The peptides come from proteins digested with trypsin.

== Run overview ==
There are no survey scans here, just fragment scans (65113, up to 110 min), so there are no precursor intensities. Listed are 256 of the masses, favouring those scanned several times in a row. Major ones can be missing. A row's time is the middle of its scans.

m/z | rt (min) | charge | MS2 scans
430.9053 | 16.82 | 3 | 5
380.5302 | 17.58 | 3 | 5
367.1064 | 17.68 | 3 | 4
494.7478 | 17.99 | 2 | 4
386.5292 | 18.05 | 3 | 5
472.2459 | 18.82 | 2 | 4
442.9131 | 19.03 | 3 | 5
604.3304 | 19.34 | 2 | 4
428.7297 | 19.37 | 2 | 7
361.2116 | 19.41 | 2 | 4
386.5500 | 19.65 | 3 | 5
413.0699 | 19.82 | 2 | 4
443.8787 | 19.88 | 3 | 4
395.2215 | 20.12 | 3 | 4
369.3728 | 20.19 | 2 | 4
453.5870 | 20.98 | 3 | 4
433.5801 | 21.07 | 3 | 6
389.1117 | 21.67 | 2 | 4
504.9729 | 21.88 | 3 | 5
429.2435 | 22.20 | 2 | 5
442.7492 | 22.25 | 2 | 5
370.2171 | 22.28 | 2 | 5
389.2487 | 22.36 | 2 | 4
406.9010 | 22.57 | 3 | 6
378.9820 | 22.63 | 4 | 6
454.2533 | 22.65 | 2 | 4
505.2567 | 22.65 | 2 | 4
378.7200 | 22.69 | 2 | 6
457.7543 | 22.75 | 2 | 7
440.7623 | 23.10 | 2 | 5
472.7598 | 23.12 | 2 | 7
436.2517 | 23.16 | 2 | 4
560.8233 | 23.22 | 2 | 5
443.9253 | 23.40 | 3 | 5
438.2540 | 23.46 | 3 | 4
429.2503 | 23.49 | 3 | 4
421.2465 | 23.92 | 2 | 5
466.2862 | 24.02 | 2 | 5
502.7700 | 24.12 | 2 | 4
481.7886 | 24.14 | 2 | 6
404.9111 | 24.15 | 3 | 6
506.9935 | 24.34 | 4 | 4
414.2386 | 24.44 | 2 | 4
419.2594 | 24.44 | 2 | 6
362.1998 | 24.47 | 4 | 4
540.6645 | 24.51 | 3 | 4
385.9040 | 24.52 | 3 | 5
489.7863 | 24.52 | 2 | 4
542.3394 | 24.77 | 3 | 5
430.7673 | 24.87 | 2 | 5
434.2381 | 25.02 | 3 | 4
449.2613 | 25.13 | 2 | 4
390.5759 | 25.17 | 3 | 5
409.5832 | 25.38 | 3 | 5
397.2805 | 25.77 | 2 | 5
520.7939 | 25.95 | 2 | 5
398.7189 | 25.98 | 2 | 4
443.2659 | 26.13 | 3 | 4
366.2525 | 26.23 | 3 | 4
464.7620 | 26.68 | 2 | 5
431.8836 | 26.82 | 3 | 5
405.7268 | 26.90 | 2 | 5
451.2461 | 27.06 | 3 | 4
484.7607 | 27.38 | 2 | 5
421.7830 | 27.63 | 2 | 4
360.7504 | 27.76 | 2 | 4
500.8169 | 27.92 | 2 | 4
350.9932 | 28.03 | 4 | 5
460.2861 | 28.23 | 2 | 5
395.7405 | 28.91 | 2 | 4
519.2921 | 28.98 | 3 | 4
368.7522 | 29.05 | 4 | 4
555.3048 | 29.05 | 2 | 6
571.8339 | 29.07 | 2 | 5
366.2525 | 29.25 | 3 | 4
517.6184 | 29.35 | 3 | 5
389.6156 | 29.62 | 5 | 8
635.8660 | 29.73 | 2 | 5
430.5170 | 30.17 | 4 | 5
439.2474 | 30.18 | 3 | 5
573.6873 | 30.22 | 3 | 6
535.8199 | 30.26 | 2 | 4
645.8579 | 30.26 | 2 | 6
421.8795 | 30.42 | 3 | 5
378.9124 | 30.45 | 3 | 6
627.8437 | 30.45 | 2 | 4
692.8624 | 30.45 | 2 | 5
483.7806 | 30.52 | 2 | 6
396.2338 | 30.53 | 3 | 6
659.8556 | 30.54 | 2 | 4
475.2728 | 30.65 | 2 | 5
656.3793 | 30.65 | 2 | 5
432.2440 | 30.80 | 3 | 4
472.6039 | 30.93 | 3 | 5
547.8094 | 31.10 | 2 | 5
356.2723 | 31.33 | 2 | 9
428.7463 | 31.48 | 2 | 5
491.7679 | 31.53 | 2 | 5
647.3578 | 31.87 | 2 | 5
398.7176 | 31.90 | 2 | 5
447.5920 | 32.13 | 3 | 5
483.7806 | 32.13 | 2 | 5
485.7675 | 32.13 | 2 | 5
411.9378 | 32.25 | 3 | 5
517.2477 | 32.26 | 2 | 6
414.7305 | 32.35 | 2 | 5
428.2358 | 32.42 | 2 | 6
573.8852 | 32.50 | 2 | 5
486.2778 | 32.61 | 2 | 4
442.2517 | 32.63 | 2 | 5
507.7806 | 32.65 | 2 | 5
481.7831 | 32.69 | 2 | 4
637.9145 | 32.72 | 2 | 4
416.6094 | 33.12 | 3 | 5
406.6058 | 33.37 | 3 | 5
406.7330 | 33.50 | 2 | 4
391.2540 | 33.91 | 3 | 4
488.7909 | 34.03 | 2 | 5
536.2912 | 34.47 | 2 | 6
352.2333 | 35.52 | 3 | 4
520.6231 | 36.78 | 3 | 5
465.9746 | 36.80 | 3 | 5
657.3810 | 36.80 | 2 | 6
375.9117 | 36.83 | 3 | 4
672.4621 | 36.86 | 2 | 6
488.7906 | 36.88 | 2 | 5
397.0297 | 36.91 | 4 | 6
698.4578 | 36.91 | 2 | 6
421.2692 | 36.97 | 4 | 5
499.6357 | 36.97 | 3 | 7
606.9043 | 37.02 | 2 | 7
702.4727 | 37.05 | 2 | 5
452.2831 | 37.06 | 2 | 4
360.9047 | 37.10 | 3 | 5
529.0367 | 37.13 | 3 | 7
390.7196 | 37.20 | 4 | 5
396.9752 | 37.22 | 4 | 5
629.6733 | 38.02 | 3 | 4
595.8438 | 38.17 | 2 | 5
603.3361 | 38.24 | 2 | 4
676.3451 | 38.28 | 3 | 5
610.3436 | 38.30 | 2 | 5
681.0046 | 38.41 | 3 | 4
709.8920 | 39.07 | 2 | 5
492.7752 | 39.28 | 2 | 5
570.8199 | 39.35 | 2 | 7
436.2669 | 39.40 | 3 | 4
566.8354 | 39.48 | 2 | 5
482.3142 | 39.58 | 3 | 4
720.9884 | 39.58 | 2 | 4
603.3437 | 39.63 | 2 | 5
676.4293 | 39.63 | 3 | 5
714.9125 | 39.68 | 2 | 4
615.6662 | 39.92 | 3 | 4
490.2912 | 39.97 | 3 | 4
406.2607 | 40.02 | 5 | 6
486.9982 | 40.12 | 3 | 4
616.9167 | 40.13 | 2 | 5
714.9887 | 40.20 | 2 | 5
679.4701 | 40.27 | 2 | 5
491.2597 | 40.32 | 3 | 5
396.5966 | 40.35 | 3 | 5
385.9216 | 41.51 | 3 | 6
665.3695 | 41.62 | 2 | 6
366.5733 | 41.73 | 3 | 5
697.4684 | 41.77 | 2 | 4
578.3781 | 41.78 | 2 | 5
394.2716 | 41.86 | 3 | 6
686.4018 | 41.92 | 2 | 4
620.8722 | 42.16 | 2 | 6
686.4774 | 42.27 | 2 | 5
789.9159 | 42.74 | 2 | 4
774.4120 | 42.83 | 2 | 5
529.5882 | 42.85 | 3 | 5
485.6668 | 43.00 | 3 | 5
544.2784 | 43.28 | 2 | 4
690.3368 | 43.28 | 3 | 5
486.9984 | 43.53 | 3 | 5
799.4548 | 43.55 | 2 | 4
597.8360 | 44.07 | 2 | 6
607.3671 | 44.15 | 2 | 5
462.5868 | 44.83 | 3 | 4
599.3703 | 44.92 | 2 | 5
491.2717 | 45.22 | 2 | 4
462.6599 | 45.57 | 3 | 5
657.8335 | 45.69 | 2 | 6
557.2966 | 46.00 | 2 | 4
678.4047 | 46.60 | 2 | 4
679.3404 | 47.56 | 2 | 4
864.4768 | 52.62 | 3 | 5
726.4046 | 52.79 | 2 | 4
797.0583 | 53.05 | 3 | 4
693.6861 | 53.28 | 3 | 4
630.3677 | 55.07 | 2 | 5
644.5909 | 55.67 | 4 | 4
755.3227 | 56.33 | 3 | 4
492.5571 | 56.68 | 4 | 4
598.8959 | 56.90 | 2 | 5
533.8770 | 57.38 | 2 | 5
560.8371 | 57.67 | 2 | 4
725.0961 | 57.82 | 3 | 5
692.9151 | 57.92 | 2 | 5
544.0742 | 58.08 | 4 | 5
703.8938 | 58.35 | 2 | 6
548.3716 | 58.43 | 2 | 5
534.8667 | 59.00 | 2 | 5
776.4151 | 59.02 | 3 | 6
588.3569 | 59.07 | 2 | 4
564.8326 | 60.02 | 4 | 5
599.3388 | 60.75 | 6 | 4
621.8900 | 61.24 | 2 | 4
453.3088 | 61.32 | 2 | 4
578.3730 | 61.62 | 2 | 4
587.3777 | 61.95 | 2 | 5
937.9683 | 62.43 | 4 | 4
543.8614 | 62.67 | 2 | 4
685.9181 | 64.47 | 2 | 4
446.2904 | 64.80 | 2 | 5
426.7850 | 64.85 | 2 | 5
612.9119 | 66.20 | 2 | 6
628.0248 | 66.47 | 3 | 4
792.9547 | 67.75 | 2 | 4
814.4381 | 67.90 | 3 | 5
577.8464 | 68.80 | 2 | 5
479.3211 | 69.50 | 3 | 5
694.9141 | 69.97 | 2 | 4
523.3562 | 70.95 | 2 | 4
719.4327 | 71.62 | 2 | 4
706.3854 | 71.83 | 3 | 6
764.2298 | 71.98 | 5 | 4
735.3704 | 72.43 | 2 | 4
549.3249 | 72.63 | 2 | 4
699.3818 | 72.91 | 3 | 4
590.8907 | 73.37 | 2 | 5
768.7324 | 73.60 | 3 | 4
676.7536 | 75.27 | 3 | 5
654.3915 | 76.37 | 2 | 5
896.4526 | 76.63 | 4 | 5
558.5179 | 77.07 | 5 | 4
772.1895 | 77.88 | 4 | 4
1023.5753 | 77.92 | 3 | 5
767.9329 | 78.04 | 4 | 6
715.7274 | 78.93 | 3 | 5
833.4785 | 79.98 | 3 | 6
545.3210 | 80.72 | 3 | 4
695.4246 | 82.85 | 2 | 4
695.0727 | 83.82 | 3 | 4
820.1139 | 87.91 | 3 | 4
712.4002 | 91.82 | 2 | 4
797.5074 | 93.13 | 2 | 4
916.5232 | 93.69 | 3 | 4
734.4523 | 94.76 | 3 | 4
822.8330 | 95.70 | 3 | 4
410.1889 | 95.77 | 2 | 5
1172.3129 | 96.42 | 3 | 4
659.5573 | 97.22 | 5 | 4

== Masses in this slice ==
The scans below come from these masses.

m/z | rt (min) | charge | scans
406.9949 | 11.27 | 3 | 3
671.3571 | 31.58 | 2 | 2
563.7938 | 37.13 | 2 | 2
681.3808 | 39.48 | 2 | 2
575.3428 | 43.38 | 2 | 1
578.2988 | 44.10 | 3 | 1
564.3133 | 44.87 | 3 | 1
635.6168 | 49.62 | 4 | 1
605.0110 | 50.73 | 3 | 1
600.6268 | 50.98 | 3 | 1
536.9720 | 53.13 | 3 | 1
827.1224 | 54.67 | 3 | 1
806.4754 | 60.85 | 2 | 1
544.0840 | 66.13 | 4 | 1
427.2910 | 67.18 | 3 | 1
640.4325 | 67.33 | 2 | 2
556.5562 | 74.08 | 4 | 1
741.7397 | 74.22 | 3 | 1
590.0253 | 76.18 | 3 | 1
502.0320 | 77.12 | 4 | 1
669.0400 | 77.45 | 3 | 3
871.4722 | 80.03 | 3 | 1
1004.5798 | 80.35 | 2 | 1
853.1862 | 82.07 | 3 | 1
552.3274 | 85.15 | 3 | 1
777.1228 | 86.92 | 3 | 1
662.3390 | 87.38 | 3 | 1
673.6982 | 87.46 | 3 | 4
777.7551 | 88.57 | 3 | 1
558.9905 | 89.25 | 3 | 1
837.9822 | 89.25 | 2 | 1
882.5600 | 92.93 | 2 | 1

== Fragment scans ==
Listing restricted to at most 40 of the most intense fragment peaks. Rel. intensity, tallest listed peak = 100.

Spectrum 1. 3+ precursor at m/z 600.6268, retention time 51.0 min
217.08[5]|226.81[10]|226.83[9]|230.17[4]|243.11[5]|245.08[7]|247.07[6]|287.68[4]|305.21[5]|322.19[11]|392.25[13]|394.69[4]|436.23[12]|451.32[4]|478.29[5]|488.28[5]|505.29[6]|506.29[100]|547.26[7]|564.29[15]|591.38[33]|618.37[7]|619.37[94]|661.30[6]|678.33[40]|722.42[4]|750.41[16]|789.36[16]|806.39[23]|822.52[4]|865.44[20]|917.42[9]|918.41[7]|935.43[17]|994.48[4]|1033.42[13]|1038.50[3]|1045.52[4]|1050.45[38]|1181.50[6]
Interpreted peaks: 217.08 = internal DE-CO, 243.11 = internal QN, 245.08 = internal DE, 247.07 = internal MD, 305.21 = tag ion, 322.19 = y(2), 392.25 = b(1), 436.23 = y(3), 478.29 = a(2), 488.28 = b(2)-H2O, 506.29 = b(2), 547.26 = y(4)-NH3, 564.29 = y(4), 591.38 = a(3), 619.37 = b(3), 661.30 = y(5)-NH3, 678.33 = y(5), 722.42 = a(4), 750.41 = b(4), 789.36 = y(6)-NH3, 806.39 = y(6), 865.44 = b(5), 917.42 = y(7)-H2O, 918.41 = y(7)-NH3, 935.43 = y(7), 994.48 = b(6), 1033.42 = y(8)-NH3, 1050.45 = y(8), 1181.50 = y(9)
Proposed peptide: [TMTpro]-SNLMDEQNQNFR
Chance of being right: 99%
Not ruled out: none

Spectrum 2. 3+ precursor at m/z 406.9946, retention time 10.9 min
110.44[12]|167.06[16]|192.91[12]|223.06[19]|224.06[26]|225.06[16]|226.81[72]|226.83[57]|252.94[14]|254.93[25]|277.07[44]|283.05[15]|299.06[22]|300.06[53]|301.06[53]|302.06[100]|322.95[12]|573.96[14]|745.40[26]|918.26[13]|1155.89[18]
Interpreted peaks: no ion series assigned
Proposed peptide: not identified

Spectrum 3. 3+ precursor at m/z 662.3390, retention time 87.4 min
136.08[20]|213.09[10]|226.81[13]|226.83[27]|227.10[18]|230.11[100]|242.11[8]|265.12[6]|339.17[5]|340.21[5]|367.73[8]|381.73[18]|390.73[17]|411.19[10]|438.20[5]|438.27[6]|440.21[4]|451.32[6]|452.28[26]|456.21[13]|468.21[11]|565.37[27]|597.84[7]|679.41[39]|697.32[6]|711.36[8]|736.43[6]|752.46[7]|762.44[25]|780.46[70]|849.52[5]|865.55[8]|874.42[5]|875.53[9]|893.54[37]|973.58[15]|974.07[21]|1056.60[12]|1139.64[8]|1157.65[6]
Interpreted peaks: 136.08 = immonium Y, 213.09 = y(2)-NH3, 227.10 = internal PE, 230.11 = y(2), 242.11 = internal GPS, 265.12 = internal YT, 339.17 = internal GPSP, 411.19 = internal PSPE, 438.20 = y(4)-H2O, 452.28 = b(1), 456.21 = y(4), 565.37 = b(2), 679.41 = b(3), 697.32 = y(7), 752.46 = a(4), 762.44 = b(4)-H2O, 780.46 = b(4), 865.55 = a(5), 875.53 = b(5)-H2O, 893.54 = b(5), 1056.60 = b(6), 1139.64 = b(7)-H2O, 1157.65 = b(7)
Proposed peptide: [TMTpro]-FLNTLYTMGPSPEPN
Chance of being right: 99%
Not ruled out: none

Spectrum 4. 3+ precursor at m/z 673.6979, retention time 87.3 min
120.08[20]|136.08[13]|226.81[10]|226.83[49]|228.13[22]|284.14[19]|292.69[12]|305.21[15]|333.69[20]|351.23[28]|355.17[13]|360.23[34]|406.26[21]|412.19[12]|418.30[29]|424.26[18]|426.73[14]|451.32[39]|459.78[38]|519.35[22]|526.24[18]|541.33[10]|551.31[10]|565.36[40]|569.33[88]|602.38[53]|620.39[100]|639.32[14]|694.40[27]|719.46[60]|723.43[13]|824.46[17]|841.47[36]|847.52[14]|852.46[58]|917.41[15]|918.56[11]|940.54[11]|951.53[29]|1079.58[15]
Interpreted peaks: 136.08 = immonium Y, 305.21 = tag ion, 355.17 = y(3), 412.19 = y(4), 418.30 = b(1), 519.35 = b(2), 526.24 = y(5), 602.38 = b(3)-H2O, 620.39 = b(3), 639.32 = y(6), 719.46 = b(4), 847.52 = b(5), 917.41 = y(8), 918.56 = b(6)
Proposed peptide: [TMTpro]-ITTVQAAIDYINGHQA
Chance of being right: 99%
Not ruled out: none
Probably co-isolated: [TMTpro]-TYPWVQVFENK[TMTpro] [z=3] - 451.32 = y(1), 565.36 = y(2), 569.33 = b(2), 694.40 = y(3), 841.47 = y(4), 852.46 = b(4), 940.54 = y(5), 951.53 = b(5), 1079.58 = b(6)

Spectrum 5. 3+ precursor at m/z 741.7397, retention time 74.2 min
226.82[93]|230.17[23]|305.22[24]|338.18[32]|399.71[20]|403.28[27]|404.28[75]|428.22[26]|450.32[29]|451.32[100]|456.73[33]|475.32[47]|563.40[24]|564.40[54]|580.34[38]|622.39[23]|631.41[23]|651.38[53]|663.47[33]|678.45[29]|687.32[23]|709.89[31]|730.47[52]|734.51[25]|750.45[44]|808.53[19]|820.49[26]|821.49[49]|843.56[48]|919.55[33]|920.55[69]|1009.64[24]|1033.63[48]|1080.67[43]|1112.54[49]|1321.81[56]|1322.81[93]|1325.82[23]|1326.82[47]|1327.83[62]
Interpreted peaks: 305.22 = tag ion, 338.18 = y(2), 631.41 = b(3), 687.32 = y(5), 730.47 = b(4), 843.56 = b(5), 1112.54 = y(9)
Proposed peptide: [TMTpro]-LNVVLHMPQSIPHDYR
Chance of being right: 90%
Not ruled out: none
Probably co-isolated: [TMTpro]-VAFQAVIK[TMTpro] [z=2] - 451.32 = y(1), 475.32 = b(2), 564.40 = y(2), 622.39 = b(3), 663.47 = y(3), 734.51 = y(4), 750.45 = b(4), 821.49 = b(5), 920.55 = b(6), 1009.64 = y(6), 1033.63 = b(7), 1080.67 = y(7)

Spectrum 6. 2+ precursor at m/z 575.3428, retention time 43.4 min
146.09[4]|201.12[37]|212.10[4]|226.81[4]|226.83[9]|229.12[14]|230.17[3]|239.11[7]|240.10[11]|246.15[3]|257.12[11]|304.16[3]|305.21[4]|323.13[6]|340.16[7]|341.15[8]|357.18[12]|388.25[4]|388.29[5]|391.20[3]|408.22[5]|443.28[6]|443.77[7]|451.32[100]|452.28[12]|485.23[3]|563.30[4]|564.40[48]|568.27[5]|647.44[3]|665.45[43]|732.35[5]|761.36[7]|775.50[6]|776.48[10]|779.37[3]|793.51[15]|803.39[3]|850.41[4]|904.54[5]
Interpreted peaks: 201.12 = a(2), 229.12 = b(2), 257.12 = internal QQ, 305.21 = tag ion, 357.18 = b(3), 388.25 = y(4)-H2O++, 451.32 = y(1), 452.28 = y(5)-H2O++, 485.23 = b(4), 564.40 = y(2), 568.27 = b(5)-H2O, 647.44 = y(3)-H2O, 665.45 = y(3), 775.50 = y(4)-H2O, 776.48 = y(4)-NH3, 793.51 = y(4), 904.54 = y(5)-NH3
Proposed peptide: DIQQTIK[TMTpro]
Chance of being right: 99%
Not ruled out: none

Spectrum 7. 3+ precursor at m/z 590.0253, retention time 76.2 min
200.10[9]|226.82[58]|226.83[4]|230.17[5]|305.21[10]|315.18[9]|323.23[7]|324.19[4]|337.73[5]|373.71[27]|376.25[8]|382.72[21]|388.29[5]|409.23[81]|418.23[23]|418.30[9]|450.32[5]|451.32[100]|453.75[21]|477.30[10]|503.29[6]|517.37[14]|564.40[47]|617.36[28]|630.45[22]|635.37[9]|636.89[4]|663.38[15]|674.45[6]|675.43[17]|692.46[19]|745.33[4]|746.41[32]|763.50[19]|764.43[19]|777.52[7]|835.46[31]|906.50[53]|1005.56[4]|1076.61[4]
Interpreted peaks: 200.10 = internal AQ, 305.21 = tag ion, 376.25 = b(1), 451.32 = y(1), 477.30 = b(2), 564.40 = y(2), 663.38 = b(3), 674.45 = y(3)-H2O, 675.43 = y(3)-NH3, 692.46 = y(3), 746.41 = b(4)-H2O, 763.50 = y(4), 764.43 = b(4), 835.46 = b(5), 906.50 = b(6), 1005.56 = b(7), 1076.61 = b(8)
Proposed peptide: [TMTpro]-ATWTAAVAQIK[TMTpro]
Chance of being right: 99%
Not ruled out: none

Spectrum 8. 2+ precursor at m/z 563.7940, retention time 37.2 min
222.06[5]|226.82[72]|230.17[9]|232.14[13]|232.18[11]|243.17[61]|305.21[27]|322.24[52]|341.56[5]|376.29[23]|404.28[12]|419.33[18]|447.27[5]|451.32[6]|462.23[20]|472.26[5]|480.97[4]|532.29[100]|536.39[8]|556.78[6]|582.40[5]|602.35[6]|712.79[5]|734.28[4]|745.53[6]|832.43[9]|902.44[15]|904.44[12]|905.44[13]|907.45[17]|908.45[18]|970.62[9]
Interpreted peaks: no ion series assigned
Proposed peptide: no confident match

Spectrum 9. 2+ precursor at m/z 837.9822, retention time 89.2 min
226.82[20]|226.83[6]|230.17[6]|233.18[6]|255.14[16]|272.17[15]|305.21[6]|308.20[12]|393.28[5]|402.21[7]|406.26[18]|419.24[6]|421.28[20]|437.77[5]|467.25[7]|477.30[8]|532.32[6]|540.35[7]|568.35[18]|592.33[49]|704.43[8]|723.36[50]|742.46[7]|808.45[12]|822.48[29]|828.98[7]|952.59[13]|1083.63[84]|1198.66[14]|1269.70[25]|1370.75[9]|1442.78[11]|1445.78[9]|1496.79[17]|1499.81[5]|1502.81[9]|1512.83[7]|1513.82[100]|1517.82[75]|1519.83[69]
Interpreted peaks: 255.14 = y(2)-NH3, 272.17 = y(2), 305.21 = tag ion, 308.20 = internal IPP, 402.21 = y(3)-NH3, 406.26 = b(1), 419.24 = y(3), 421.28 = internal IPPL, 477.30 = b(2), 532.32 = y(4), 568.35 = internal PPLLF, 592.33 = b(3), 723.36 = b(4), 742.46 = y(6), 822.48 = y(7)-NH3, 828.98 = parent-H2O++, 952.59 = y(8), 1083.63 = y(9), 1198.66 = y(10), 1269.70 = y(11)
Proposed peptide: [TMTpro]-TADMIPPLLFPR
Chance of being right: 99%
Not ruled out: none

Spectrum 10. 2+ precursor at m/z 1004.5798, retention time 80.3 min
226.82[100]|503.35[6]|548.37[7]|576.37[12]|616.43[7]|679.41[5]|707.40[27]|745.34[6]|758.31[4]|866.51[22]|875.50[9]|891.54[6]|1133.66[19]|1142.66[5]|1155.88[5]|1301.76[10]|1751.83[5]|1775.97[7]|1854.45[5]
Interpreted peaks: 548.37 = a(3), 576.37 = b(3), 707.40 = b(4), 866.51 = y(5), 875.50 = b(6), 1133.66 = y(8), 1142.66 = b(9), 1301.76 = y(10)
Proposed peptide: [TMTpro]-TGLMPAPGLPNGFK[TMTpro]
Chance of being right: 90%
Not ruled out: none

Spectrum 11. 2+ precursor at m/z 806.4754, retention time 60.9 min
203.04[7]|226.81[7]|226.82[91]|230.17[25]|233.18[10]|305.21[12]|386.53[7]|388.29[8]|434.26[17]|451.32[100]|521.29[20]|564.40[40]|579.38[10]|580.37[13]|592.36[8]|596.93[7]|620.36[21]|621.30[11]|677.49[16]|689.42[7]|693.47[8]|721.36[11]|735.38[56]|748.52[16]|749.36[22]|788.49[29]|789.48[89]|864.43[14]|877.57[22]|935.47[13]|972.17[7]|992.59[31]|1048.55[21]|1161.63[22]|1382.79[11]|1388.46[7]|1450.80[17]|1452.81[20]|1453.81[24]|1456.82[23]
Interpreted peaks: 305.21 = tag ion, 434.26 = b(1), 451.32 = y(1), 521.29 = b(2), 564.40 = y(2), 592.36 = a(3), 620.36 = b(3), 677.49 = y(3), 735.38 = b(4), 748.52 = y(4), 864.43 = b(5), 877.57 = y(5), 935.47 = b(6), 992.59 = y(6), 1048.55 = b(7), 1161.63 = b(8)
Proposed peptide: [TMTpro]-ESVN[Deamidated]EALIK[TMTpro]
Chance of being right: 99%
Not ruled out: none

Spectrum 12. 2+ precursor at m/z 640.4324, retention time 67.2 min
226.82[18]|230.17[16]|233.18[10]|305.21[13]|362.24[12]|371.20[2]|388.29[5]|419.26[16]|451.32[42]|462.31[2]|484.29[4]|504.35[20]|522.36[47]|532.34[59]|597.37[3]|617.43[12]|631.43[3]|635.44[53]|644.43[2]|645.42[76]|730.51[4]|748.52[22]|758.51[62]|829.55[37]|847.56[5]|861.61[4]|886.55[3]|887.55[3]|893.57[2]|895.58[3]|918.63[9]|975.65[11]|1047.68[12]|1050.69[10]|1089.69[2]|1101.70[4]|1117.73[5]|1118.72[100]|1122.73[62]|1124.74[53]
Interpreted peaks: 305.21 = tag ion, 362.24 = b(1), 419.26 = b(2), 451.32 = y(1), 504.35 = a(3), 522.36 = y(2), 532.34 = b(3), 617.43 = y(3)-H2O, 631.43 = parent-H2O++, 635.44 = y(3), 645.42 = b(4), 730.51 = y(4)-H2O, 748.52 = y(4), 758.51 = b(5), 829.55 = b(6), 861.61 = y(5), 918.63 = y(6)
Proposed peptide: [TMTpro]-GGLILAK[TMTpro]
Chance of being right: 99%
Not ruled out: none

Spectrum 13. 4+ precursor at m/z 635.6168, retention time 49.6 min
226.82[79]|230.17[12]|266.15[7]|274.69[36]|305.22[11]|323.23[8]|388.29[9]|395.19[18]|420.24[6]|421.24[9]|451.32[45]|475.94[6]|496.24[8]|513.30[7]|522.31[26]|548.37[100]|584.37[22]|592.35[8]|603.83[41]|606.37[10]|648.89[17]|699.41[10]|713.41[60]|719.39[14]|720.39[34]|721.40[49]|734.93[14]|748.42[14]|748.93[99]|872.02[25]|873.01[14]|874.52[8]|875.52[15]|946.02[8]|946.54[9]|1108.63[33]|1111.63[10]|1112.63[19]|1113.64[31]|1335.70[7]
Interpreted peaks: 266.15 = internal APP, 274.69 = y(2)++, 305.22 = tag ion, 395.19 = internal EAPP, 451.32 = y(1), 496.24 = internal PPAET, 513.30 = y(7)-H2O++, 522.31 = y(7)++, 548.37 = y(2), 584.37 = b(5)++, 648.89 = b(6)++, 713.41 = b(7)++, 748.93 = b(8)++, 946.02 = b(12)++
Proposed peptide: [TMTpro]-TETVK[TMTpro]EEAPPAETPK[TMTpro]
Chance of being right: 99%
Not ruled out: none

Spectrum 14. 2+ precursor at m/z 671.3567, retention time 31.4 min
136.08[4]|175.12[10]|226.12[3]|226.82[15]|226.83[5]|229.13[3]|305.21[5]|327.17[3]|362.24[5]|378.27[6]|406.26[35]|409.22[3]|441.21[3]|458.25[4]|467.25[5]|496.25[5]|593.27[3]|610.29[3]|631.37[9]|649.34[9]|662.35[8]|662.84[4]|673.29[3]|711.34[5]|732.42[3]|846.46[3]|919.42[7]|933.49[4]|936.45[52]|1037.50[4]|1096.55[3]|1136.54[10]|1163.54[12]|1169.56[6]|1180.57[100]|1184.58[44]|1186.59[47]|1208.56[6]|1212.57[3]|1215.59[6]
Interpreted peaks: 136.08 = immonium Y, 175.12 = y(1), 229.13 = y(2)-NH3, 305.21 = tag ion, 327.17 = internal PQT, 378.27 = a(1), 406.26 = b(1), 409.22 = y(3), 441.21 = internal PQTN, 496.25 = y(4), 593.27 = y(5)-NH3, 610.29 = y(5), 631.37 = b(3), 662.35 = parent-H2O++, 662.84 = parent-NH3++, 711.34 = y(6), 732.42 = b(4), 846.46 = b(5), 919.42 = y(8)-NH3, 933.49 = b(6), 936.45 = y(8), 1096.55 = b(7)
Proposed peptide: [TMTpro]-TPQTNSYAR
Chance of being right: 99%
Not ruled out: none

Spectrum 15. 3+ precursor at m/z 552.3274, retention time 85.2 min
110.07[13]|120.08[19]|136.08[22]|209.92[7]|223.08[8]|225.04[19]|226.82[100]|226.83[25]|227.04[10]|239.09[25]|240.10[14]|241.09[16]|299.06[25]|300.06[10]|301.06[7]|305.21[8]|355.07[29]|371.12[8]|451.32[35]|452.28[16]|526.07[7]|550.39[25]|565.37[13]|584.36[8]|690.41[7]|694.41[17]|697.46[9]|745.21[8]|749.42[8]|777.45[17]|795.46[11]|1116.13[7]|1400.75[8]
Interpreted peaks: 120.08 = immonium F, 136.08 = immonium Y, 305.21 = tag ion, 451.32 = y(1), 452.28 = b(1), 550.39 = y(2), 565.37 = b(2), 694.41 = b(3), 697.46 = y(3), 777.45 = b(4)-H2O, 795.46 = b(4)
Proposed peptide: [TMTpro]-FIETYFVK[TMTpro]
Chance of being right: 99%
Not ruled out: none

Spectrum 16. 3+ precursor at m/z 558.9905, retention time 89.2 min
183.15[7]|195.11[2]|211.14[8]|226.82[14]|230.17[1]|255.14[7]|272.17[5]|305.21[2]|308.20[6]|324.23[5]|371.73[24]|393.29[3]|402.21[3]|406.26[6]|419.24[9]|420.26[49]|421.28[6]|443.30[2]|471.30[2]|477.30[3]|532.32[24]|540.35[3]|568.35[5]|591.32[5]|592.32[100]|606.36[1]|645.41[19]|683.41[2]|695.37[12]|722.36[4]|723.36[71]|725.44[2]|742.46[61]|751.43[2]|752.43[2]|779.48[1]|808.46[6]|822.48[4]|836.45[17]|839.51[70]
The same neutral mass as scan 9, in a different charge state and at about the same time. Recurring here: scan 9's b(1), b(2), b(3), b(4), y(2), y(3), y(4) and y(6).
Interpreted peaks: 183.15 = internal IP-CO, 195.11 = internal PP, 211.14 = internal IP, 255.14 = y(2)-NH3, 272.17 = y(2), 305.21 = tag ion, 308.20 = internal IPP, 324.23 = internal PLL, 371.73 = y(6)++, 402.21 = y(3)-NH3, 406.26 = b(1), 419.24 = y(3), 420.26 = y(7)++, 421.28 = internal IPPL, 471.30 = internal PLLF, 477.30 = b(2), 532.32 = y(4), 568.35 = internal PPLLF, 591.32 = y(10)-NH3++, 592.32 = b(3), 645.41 = y(5), 695.37 = a(4), 723.36 = b(4), 725.44 = y(6)-NH3, 742.46 = y(6), 808.46 = a(5), 822.48 = y(7)-NH3, 836.45 = b(5), 839.51 = y(7)
Proposed peptide: [TMTpro]-TADMIPPLLFPR
Chance of being right: 99%
Not ruled out: none

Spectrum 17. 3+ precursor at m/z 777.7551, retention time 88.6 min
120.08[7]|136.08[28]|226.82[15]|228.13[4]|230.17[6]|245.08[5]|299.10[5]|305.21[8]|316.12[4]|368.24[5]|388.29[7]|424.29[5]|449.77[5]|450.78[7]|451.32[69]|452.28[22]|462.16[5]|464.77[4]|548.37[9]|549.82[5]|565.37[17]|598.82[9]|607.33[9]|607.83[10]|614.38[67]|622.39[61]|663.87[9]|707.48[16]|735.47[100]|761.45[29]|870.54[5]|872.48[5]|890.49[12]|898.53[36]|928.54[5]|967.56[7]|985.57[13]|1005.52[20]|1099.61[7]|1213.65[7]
Interpreted peaks: 120.08 = immonium F, 136.08 = immonium Y, 228.13 = internal NL, 245.08 = internal DE, 305.21 = tag ion, 316.12 = internal SNN, 424.29 = a(1), 451.32 = y(1), 452.28 = b(1), 565.37 = b(2), 614.38 = y(2), 622.39 = b(3), 707.48 = a(4), 735.47 = b(4), 761.45 = y(3), 870.54 = a(5), 872.48 = y(4)-H2O, 890.49 = y(4), 898.53 = b(5), 967.56 = b(6)-H2O, 985.57 = b(6), 1005.52 = y(5), 1099.61 = b(7), 1213.65 = b(8)
Proposed peptide: [TMTpro]-FLGIYSNNLDEFYK[TMTpro]
Chance of being right: 99%
Not ruled out: none

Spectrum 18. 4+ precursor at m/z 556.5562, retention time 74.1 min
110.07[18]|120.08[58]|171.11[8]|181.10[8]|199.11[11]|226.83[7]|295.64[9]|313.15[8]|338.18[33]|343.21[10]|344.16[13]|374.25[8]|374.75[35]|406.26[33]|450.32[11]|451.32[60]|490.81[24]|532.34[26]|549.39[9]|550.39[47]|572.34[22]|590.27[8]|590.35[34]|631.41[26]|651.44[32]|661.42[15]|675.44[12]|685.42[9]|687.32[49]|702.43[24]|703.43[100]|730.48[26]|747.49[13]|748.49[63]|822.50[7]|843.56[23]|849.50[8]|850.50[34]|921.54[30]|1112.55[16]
The same neutral mass as scan 5, in a different charge state and at about the same time. Shared peaks include that scan's b(3), b(4), b(5), y(2), y(5) and y(9).
Interpreted peaks: 110.07 = immonium H, 295.64 = y(4)++, 313.15 = internal PQS, 338.18 = y(2), 344.16 = y(5)++, 490.81 = b(6)++, 532.34 = b(2), 590.27 = y(4), 631.41 = b(3), 687.32 = y(5), 730.48 = b(4), 843.56 = b(5), 1112.55 = y(9)
Proposed peptide: [TMTpro]-LNVVLHMPQSIPHDYR
Chance of being right: 99%
Not ruled out: none
Probably co-isolated: [TMTpro]-TPSLFAPTVK[TMTpro] [z=3] - 451.32 = y(1), 550.39 = y(2), 590.35 = b(3), 651.44 = y(3), 703.43 = b(4), 748.49 = y(4), 850.50 = b(5), 921.54 = b(6)

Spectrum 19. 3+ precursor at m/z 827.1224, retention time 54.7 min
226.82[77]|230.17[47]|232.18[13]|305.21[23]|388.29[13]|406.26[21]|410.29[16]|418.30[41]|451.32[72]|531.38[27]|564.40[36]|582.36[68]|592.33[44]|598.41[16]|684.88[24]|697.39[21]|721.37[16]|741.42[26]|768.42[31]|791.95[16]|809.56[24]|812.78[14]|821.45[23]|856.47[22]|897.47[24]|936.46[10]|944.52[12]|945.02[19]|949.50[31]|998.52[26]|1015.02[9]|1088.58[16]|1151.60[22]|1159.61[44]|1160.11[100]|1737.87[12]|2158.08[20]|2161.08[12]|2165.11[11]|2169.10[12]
Interpreted peaks: 305.21 = tag ion, 406.26 = b(1), 451.32 = y(1), 582.36 = y(2), 592.33 = b(3), 684.88 = b(7)++, 697.39 = y(3), 721.37 = b(4), 741.42 = b(8)++, 768.42 = y(4), 791.95 = b(9)++, 821.45 = parent-NH3+++, 856.47 = b(10)++, 897.47 = y(5), 936.46 = b(6), 944.52 = y(11)++, 945.02 = y(11)++ iso1, 949.50 = b(12)++, 998.52 = y(6), 1015.02 = b(13)++
Proposed peptide: [TMTpro]-TADENTK[TMTpro]LTEADMK[TMTpro]
Chance of being right: 99%
Not ruled out: none

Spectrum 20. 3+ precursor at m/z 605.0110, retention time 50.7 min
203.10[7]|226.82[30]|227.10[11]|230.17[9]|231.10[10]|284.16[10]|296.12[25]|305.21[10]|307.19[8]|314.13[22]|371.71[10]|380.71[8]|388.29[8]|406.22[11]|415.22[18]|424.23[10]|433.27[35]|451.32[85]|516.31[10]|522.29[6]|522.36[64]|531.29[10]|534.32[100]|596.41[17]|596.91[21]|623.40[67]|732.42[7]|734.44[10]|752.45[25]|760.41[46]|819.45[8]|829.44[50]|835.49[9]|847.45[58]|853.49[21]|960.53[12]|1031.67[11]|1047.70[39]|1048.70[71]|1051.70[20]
Interpreted peaks: 203.10 = internal TE-CO, 227.10 = internal PE, 231.10 = internal TE, 296.12 = internal PES-H2O, 305.21 = tag ion, 314.13 = internal PES, 433.27 = b(1), 451.32 = y(1), 516.31 = b(2)-H2O, 522.36 = y(2), 534.32 = b(2), 623.40 = y(3), 732.42 = a(4), 734.44 = y(4)-H2O, 752.45 = y(4), 760.41 = b(4), 819.45 = a(5), 829.44 = b(5)-H2O, 835.49 = y(5)-H2O, 847.45 = b(5), 853.49 = y(5), 960.53 = b(6)
Proposed peptide: [TMTpro]-QTPESITETAK[TMTpro]
Chance of being right: 99%
Not ruled out: none

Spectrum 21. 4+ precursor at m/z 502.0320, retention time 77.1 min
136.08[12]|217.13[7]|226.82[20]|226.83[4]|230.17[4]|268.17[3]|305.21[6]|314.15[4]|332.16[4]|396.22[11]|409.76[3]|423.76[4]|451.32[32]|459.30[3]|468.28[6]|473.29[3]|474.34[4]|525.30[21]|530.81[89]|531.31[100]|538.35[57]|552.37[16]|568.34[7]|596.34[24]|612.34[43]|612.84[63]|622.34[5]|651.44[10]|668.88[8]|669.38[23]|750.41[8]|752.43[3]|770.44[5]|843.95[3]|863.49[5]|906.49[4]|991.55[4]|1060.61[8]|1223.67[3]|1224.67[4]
Interpreted peaks: 136.08 = immonium Y, 268.17 = internal PGL, 305.21 = tag ion, 314.15 = internal PFS-H2O, 332.16 = internal PFS, 396.22 = internal PGLQ, 451.32 = y(1), 468.28 = b(1), 525.30 = b(2), 552.37 = y(2), 568.34 = a(3), 596.34 = b(3), 750.41 = b(5), 752.43 = y(4)-H2O, 770.44 = y(4), 863.49 = b(6), 991.55 = b(7)
Proposed peptide: [TMTpro]-YGAPGLQPFSMTK[TMTpro]
Chance of being right: 99%
Not ruled out: none

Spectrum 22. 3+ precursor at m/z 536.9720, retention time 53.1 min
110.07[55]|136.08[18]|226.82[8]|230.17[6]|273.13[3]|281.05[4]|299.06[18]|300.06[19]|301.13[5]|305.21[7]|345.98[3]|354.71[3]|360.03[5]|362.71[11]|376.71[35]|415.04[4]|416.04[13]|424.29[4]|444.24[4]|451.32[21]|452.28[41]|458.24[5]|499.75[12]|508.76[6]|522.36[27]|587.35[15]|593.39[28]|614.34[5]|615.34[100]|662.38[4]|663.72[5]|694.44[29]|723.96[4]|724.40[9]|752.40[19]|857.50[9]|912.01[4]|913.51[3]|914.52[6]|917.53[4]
Interpreted peaks: 110.07 = immonium H, 136.08 = immonium Y, 273.13 = internal YH-CO, 301.13 = internal YH, 305.21 = tag ion, 376.71 = b(3)++, 424.29 = a(1), 451.32 = y(1), 452.28 = b(1), 458.24 = b(4)++, 499.75 = b(5)-H2O++, 508.76 = b(5)++, 522.36 = y(2), 587.35 = a(2), 593.39 = y(3), 615.34 = b(2), 694.44 = y(4), 724.40 = a(3), 752.40 = b(3), 857.50 = y(5)
Proposed peptide: [TMTpro]-FYHYTAAK[TMTpro]
Chance of being right: 99%
Not ruled out: none

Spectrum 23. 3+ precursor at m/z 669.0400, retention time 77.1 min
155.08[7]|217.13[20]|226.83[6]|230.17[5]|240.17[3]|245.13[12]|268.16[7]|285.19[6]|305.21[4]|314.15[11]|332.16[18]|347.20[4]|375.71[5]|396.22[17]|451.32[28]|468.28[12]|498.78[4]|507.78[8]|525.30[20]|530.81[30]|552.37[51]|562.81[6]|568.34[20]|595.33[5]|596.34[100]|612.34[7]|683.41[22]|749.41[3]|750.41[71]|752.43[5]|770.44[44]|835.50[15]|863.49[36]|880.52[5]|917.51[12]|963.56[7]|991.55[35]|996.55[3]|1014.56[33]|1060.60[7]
Same neutral mass as scan 21, at another charge and at about the same time. The peaks in common include scan 21's b(2), b(3), b(5), b(6), b(7), y(1), y(2) and y(4).
Interpreted peaks: 155.08 = internal PG, 217.13 = internal PF-CO, 245.13 = internal PF, 268.16 = internal PGL, 305.21 = tag ion, 314.15 = internal PFS-H2O, 332.16 = internal PFS, 396.22 = internal PGLQ, 451.32 = y(1), 468.28 = b(1), 498.78 = y(6)-H2O++, 507.78 = y(6)++, 525.30 = b(2), 552.37 = y(2), 562.81 = y(7)-H2O++, 568.34 = a(3), 596.34 = b(3), 683.41 = y(3), 750.41 = b(5), 752.43 = y(4)-H2O, 770.44 = y(4), 835.50 = a(6), 863.49 = b(6), 917.51 = y(5), 963.56 = a(7), 991.55 = b(7), 996.55 = y(6)-H2O, 1014.56 = y(6)
Proposed peptide: [TMTpro]-YGAPGLQPFSMTK[TMTpro]
Chance of being right: 99%
Not ruled out: none

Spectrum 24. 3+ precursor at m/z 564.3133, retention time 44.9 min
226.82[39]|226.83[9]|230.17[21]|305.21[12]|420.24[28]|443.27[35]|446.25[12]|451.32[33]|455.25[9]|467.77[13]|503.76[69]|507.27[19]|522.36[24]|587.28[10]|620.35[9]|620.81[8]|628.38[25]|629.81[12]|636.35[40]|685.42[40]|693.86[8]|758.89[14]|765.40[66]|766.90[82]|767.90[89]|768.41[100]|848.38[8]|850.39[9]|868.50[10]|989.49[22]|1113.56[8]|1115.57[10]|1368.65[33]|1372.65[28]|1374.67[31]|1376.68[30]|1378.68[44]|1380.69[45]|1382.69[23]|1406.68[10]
Interpreted peaks: 305.21 = tag ion, 420.24 = b(1), 446.25 = b(5)++, 451.32 = y(1), 503.76 = b(6)++, 507.27 = b(2), 522.36 = y(2), 620.35 = b(3), 620.81 = b(8)++, 636.35 = y(8)++, 685.42 = y(3), 989.49 = b(6)-NH3
Proposed peptide: [TMTpro]-DSLRDDYAK[TMTpro]
Chance of being right: 99%
Not ruled out: none

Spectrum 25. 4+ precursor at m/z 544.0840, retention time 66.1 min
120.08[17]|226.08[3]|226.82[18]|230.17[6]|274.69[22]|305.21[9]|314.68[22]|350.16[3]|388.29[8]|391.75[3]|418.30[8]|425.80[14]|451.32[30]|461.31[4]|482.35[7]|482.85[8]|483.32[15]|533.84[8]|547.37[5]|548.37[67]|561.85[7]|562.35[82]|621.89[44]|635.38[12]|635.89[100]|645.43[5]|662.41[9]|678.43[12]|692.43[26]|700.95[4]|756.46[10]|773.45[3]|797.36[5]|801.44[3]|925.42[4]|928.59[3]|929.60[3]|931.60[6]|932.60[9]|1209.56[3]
Interpreted peaks: 120.08 = immonium F, 274.69 = y(2)++, 305.21 = tag ion, 418.30 = b(1), 425.80 = b(2)++, 451.32 = y(1), 483.32 = b(3)++, 533.84 = b(4)++, 548.37 = y(2), 562.35 = b(5)++, 635.89 = b(6)++, 662.41 = y(3), 692.43 = b(7)++, 756.46 = b(8)++, 773.45 = y(4)-NH3
Proposed peptide: [TMTpro]-LK[TMTpro]DTGFLQNPK[TMTpro]
Chance of being right: 99%
Not ruled out: none

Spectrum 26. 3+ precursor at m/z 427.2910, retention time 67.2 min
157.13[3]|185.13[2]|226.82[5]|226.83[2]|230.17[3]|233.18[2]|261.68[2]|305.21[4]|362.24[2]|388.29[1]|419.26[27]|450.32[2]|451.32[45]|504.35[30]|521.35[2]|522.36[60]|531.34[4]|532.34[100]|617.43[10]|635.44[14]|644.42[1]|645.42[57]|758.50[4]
The same neutral mass as scan 12, at another charge and at about the same time. Shared peaks include scan 12's b(1), b(2), b(3), b(4), b(5), y(1), y(2) and y(3).
Interpreted peaks: 157.13 = internal LA-CO, 185.13 = internal LA, 261.68 = y(2)++, 305.21 = tag ion, 362.24 = b(1), 419.26 = b(2), 451.32 = y(1), 504.35 = a(3), 522.36 = y(2), 532.34 = b(3), 617.43 = y(3)-H2O, 635.44 = y(3), 645.42 = b(4), 758.50 = b(5)
Proposed peptide: [TMTpro]-GGLILAK[TMTpro]
Chance of being right: 99%
Not ruled out: none

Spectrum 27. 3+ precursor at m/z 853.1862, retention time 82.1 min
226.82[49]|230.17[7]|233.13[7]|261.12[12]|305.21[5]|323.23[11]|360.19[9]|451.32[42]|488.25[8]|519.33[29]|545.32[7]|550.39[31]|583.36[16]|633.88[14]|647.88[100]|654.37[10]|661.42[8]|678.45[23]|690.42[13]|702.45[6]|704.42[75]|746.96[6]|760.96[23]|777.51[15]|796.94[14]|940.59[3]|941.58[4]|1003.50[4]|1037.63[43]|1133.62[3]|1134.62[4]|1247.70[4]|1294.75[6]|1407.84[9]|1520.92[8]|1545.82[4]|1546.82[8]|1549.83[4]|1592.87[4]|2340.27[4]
Interpreted peaks: 451.32 = y(1), 583.36 = b(5)++, 647.88 = b(6)++, 704.42 = b(7)++, 760.96 = b(8)++, 1294.75 = b(6), 1407.84 = b(7), 1520.92 = b(8)
Proposed peptide: [TMTpro]-MK[TMTpro]ISPEILNLVPYK[TMTpro]
Chance of being right: 30%
Not ruled out: none

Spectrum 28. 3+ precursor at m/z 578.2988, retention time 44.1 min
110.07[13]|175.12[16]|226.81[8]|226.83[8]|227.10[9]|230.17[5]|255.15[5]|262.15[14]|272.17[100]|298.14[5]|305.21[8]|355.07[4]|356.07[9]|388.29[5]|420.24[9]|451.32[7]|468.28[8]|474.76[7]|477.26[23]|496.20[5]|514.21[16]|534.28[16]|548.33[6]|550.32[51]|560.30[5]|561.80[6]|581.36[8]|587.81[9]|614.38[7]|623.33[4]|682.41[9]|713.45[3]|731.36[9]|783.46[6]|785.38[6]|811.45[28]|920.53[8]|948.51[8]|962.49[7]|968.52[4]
Interpreted peaks: 110.07 = immonium H, 175.12 = y(1), 227.10 = internal PE, 255.15 = y(2)-NH3, 272.17 = y(2), 298.14 = internal PEA, 305.21 = tag ion, 468.28 = b(1), 474.76 = b(5)++, 514.21 = internal PEATD, 581.36 = b(2), 587.81 = b(7)++, 623.33 = b(8)++, 682.41 = b(3), 731.36 = b(10)++, 783.46 = a(4), 785.38 = y(7), 811.45 = b(4), 948.51 = b(5)
Proposed peptide: [TMTpro]-YLTEHPEATDPR
Chance of being right: 99%
Not ruled out: none

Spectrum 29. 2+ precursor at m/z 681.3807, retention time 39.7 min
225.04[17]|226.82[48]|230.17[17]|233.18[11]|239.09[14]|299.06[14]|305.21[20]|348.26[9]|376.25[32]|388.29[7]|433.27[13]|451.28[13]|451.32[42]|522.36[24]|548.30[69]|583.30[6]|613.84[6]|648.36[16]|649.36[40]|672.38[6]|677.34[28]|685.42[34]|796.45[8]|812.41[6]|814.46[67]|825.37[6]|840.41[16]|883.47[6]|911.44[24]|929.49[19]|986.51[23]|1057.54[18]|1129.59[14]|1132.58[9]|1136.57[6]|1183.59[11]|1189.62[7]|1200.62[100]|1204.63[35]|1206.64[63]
Interpreted peaks: 305.21 = tag ion, 348.26 = a(1), 376.25 = b(1), 433.27 = b(2), 451.32 = y(1), 522.36 = y(2), 548.30 = b(3), 672.38 = parent-H2O++, 677.34 = b(4), 685.42 = y(3), 796.45 = y(4)-H2O, 812.41 = a(5), 814.46 = y(4), 840.41 = b(5), 911.44 = b(6), 929.49 = y(5), 986.51 = y(6)
Proposed peptide: [TMTpro]-AGN[Deamidated]EYAK[TMTpro]
Chance of being right: 99%
Not ruled out: none

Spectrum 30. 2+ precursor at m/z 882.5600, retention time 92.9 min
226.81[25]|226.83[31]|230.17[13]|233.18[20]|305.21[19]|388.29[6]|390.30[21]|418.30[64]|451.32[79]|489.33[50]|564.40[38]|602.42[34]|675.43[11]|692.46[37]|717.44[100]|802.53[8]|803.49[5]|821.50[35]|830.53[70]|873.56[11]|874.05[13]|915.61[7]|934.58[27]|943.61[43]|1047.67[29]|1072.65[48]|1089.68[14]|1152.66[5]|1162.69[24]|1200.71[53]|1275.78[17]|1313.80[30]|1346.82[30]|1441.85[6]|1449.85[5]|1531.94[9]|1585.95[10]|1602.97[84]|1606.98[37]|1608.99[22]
Interpreted peaks: 305.21 = tag ion, 390.30 = a(1), 418.30 = b(1), 451.32 = y(1), 489.33 = b(2), 564.40 = y(2), 602.42 = b(3), 675.43 = y(3)-NH3, 692.46 = y(3), 717.44 = b(4), 802.53 = a(5), 803.49 = y(4)-H2O, 821.50 = y(4), 830.53 = b(5), 873.56 = parent-H2O++, 874.05 = parent-NH3++, 915.61 = a(6), 934.58 = y(5), 943.61 = b(6), 1047.67 = y(6), 1072.65 = b(7), 1162.69 = y(7), 1200.71 = b(8), 1275.78 = y(8), 1313.80 = b(9), 1346.82 = y(9)
Proposed peptide: [TMTpro]-LALDLLEQIK[TMTpro]
Chance of being right: 99%
Not ruled out: none

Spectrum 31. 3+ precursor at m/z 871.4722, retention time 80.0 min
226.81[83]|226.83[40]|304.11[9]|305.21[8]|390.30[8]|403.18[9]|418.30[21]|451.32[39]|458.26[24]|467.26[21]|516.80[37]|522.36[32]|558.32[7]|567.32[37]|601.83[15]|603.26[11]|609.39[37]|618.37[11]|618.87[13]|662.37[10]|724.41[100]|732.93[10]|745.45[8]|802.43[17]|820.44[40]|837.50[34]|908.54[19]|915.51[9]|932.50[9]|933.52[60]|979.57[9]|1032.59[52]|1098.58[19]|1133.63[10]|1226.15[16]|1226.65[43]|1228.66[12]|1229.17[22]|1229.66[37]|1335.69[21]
Interpreted peaks: 304.11 = internal TSD, 305.21 = tag ion, 390.30 = a(1), 403.18 = internal VTSD, 418.30 = b(1), 451.32 = y(1), 522.36 = y(2), 609.39 = y(3), 662.37 = b(3), 802.43 = b(5)-H2O, 820.44 = b(5), 915.51 = b(6)-H2O, 933.52 = b(6), 1032.59 = b(7), 1133.63 = b(8), 1335.69 = b(10)
Proposed peptide: [TMTpro]-IEDGTIVTSDIADAAINSAK[TMTpro]
Chance of being right: 90%
Not ruled out: none

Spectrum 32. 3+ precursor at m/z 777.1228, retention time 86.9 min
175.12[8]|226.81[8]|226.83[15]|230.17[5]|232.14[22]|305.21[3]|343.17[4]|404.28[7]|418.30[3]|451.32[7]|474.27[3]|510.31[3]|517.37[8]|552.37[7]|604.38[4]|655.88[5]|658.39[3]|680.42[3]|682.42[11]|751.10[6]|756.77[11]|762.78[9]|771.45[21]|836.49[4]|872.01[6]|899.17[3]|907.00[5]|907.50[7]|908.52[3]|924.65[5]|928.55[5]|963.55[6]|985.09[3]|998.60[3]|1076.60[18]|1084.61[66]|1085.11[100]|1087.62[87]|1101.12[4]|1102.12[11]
Interpreted peaks: 175.12 = y(1), 305.21 = tag ion, 404.28 = b(1), 517.37 = b(2), 655.88 = y(12)++, 771.45 = parent-NH3+++, 907.00 = y(16)++, 907.50 = y(16)++ iso1, 963.55 = y(17)++
Proposed peptide: [TMTpro]-VLPLYEAALNEGRLPTLR
Chance of being right: 55%
Not ruled out: none

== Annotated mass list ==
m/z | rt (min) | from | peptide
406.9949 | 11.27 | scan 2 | unknown
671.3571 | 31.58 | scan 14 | [TMTpro]-TPQTNSYAR
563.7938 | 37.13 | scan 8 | unknown
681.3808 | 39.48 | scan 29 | [TMTpro]-AGN[Deamidated]EYAK[TMTpro]
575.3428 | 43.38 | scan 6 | DIQQTIK[TMTpro]
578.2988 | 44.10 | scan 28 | [TMTpro]-YLTEHPEATDPR
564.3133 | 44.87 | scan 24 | [TMTpro]-DSLRDDYAK[TMTpro]
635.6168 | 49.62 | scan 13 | [TMTpro]-TETVK[TMTpro]EEAPPAETPK[TMTpro]
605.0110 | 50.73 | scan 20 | [TMTpro]-QTPESITETAK[TMTpro]
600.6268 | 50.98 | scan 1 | [TMTpro]-SNLMDEQNQNFR
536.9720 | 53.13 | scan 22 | [TMTpro]-FYHYTAAK[TMTpro]
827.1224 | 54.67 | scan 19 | [TMTpro]-TADENTK[TMTpro]LTEADMK[TMTpro]
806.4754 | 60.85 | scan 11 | [TMTpro]-ESVN[Deamidated]EALIK[TMTpro]
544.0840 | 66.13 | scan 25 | [TMTpro]-LK[TMTpro]DTGFLQNPK[TMTpro]
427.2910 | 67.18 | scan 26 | [TMTpro]-GGLILAK[TMTpro]
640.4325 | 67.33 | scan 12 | [TMTpro]-GGLILAK[TMTpro]
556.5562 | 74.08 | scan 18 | [TMTpro]-LNVVLHMPQSIPHDYR
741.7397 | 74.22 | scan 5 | [TMTpro]-LNVVLHMPQSIPHDYR
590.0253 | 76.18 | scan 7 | [TMTpro]-ATWTAAVAQIK[TMTpro]
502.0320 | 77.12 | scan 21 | [TMTpro]-YGAPGLQPFSMTK[TMTpro]
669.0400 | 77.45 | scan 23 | [TMTpro]-YGAPGLQPFSMTK[TMTpro]
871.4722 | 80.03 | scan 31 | [TMTpro]-IEDGTIVTSDIADAAINSAK[TMTpro]
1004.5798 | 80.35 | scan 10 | [TMTpro]-TGLMPAPGLPNGFK[TMTpro]
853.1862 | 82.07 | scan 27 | [TMTpro]-MK[TMTpro]ISPEILNLVPYK[TMTpro] (only a guess)
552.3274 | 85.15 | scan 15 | [TMTpro]-FIETYFVK[TMTpro]
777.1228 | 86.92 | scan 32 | [TMTpro]-VLPLYEAALNEGRLPTLR (uncertain)
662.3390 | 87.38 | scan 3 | [TMTpro]-FLNTLYTMGPSPEPN
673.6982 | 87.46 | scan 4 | [TMTpro]-ITTVQAAIDYINGHQA
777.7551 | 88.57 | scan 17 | [TMTpro]-FLGIYSNNLDEFYK[TMTpro]
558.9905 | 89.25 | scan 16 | [TMTpro]-TADMIPPLLFPR
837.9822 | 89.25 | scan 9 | [TMTpro]-TADMIPPLLFPR
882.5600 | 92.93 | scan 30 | [TMTpro]-LALDLLEQIK[TMTpro]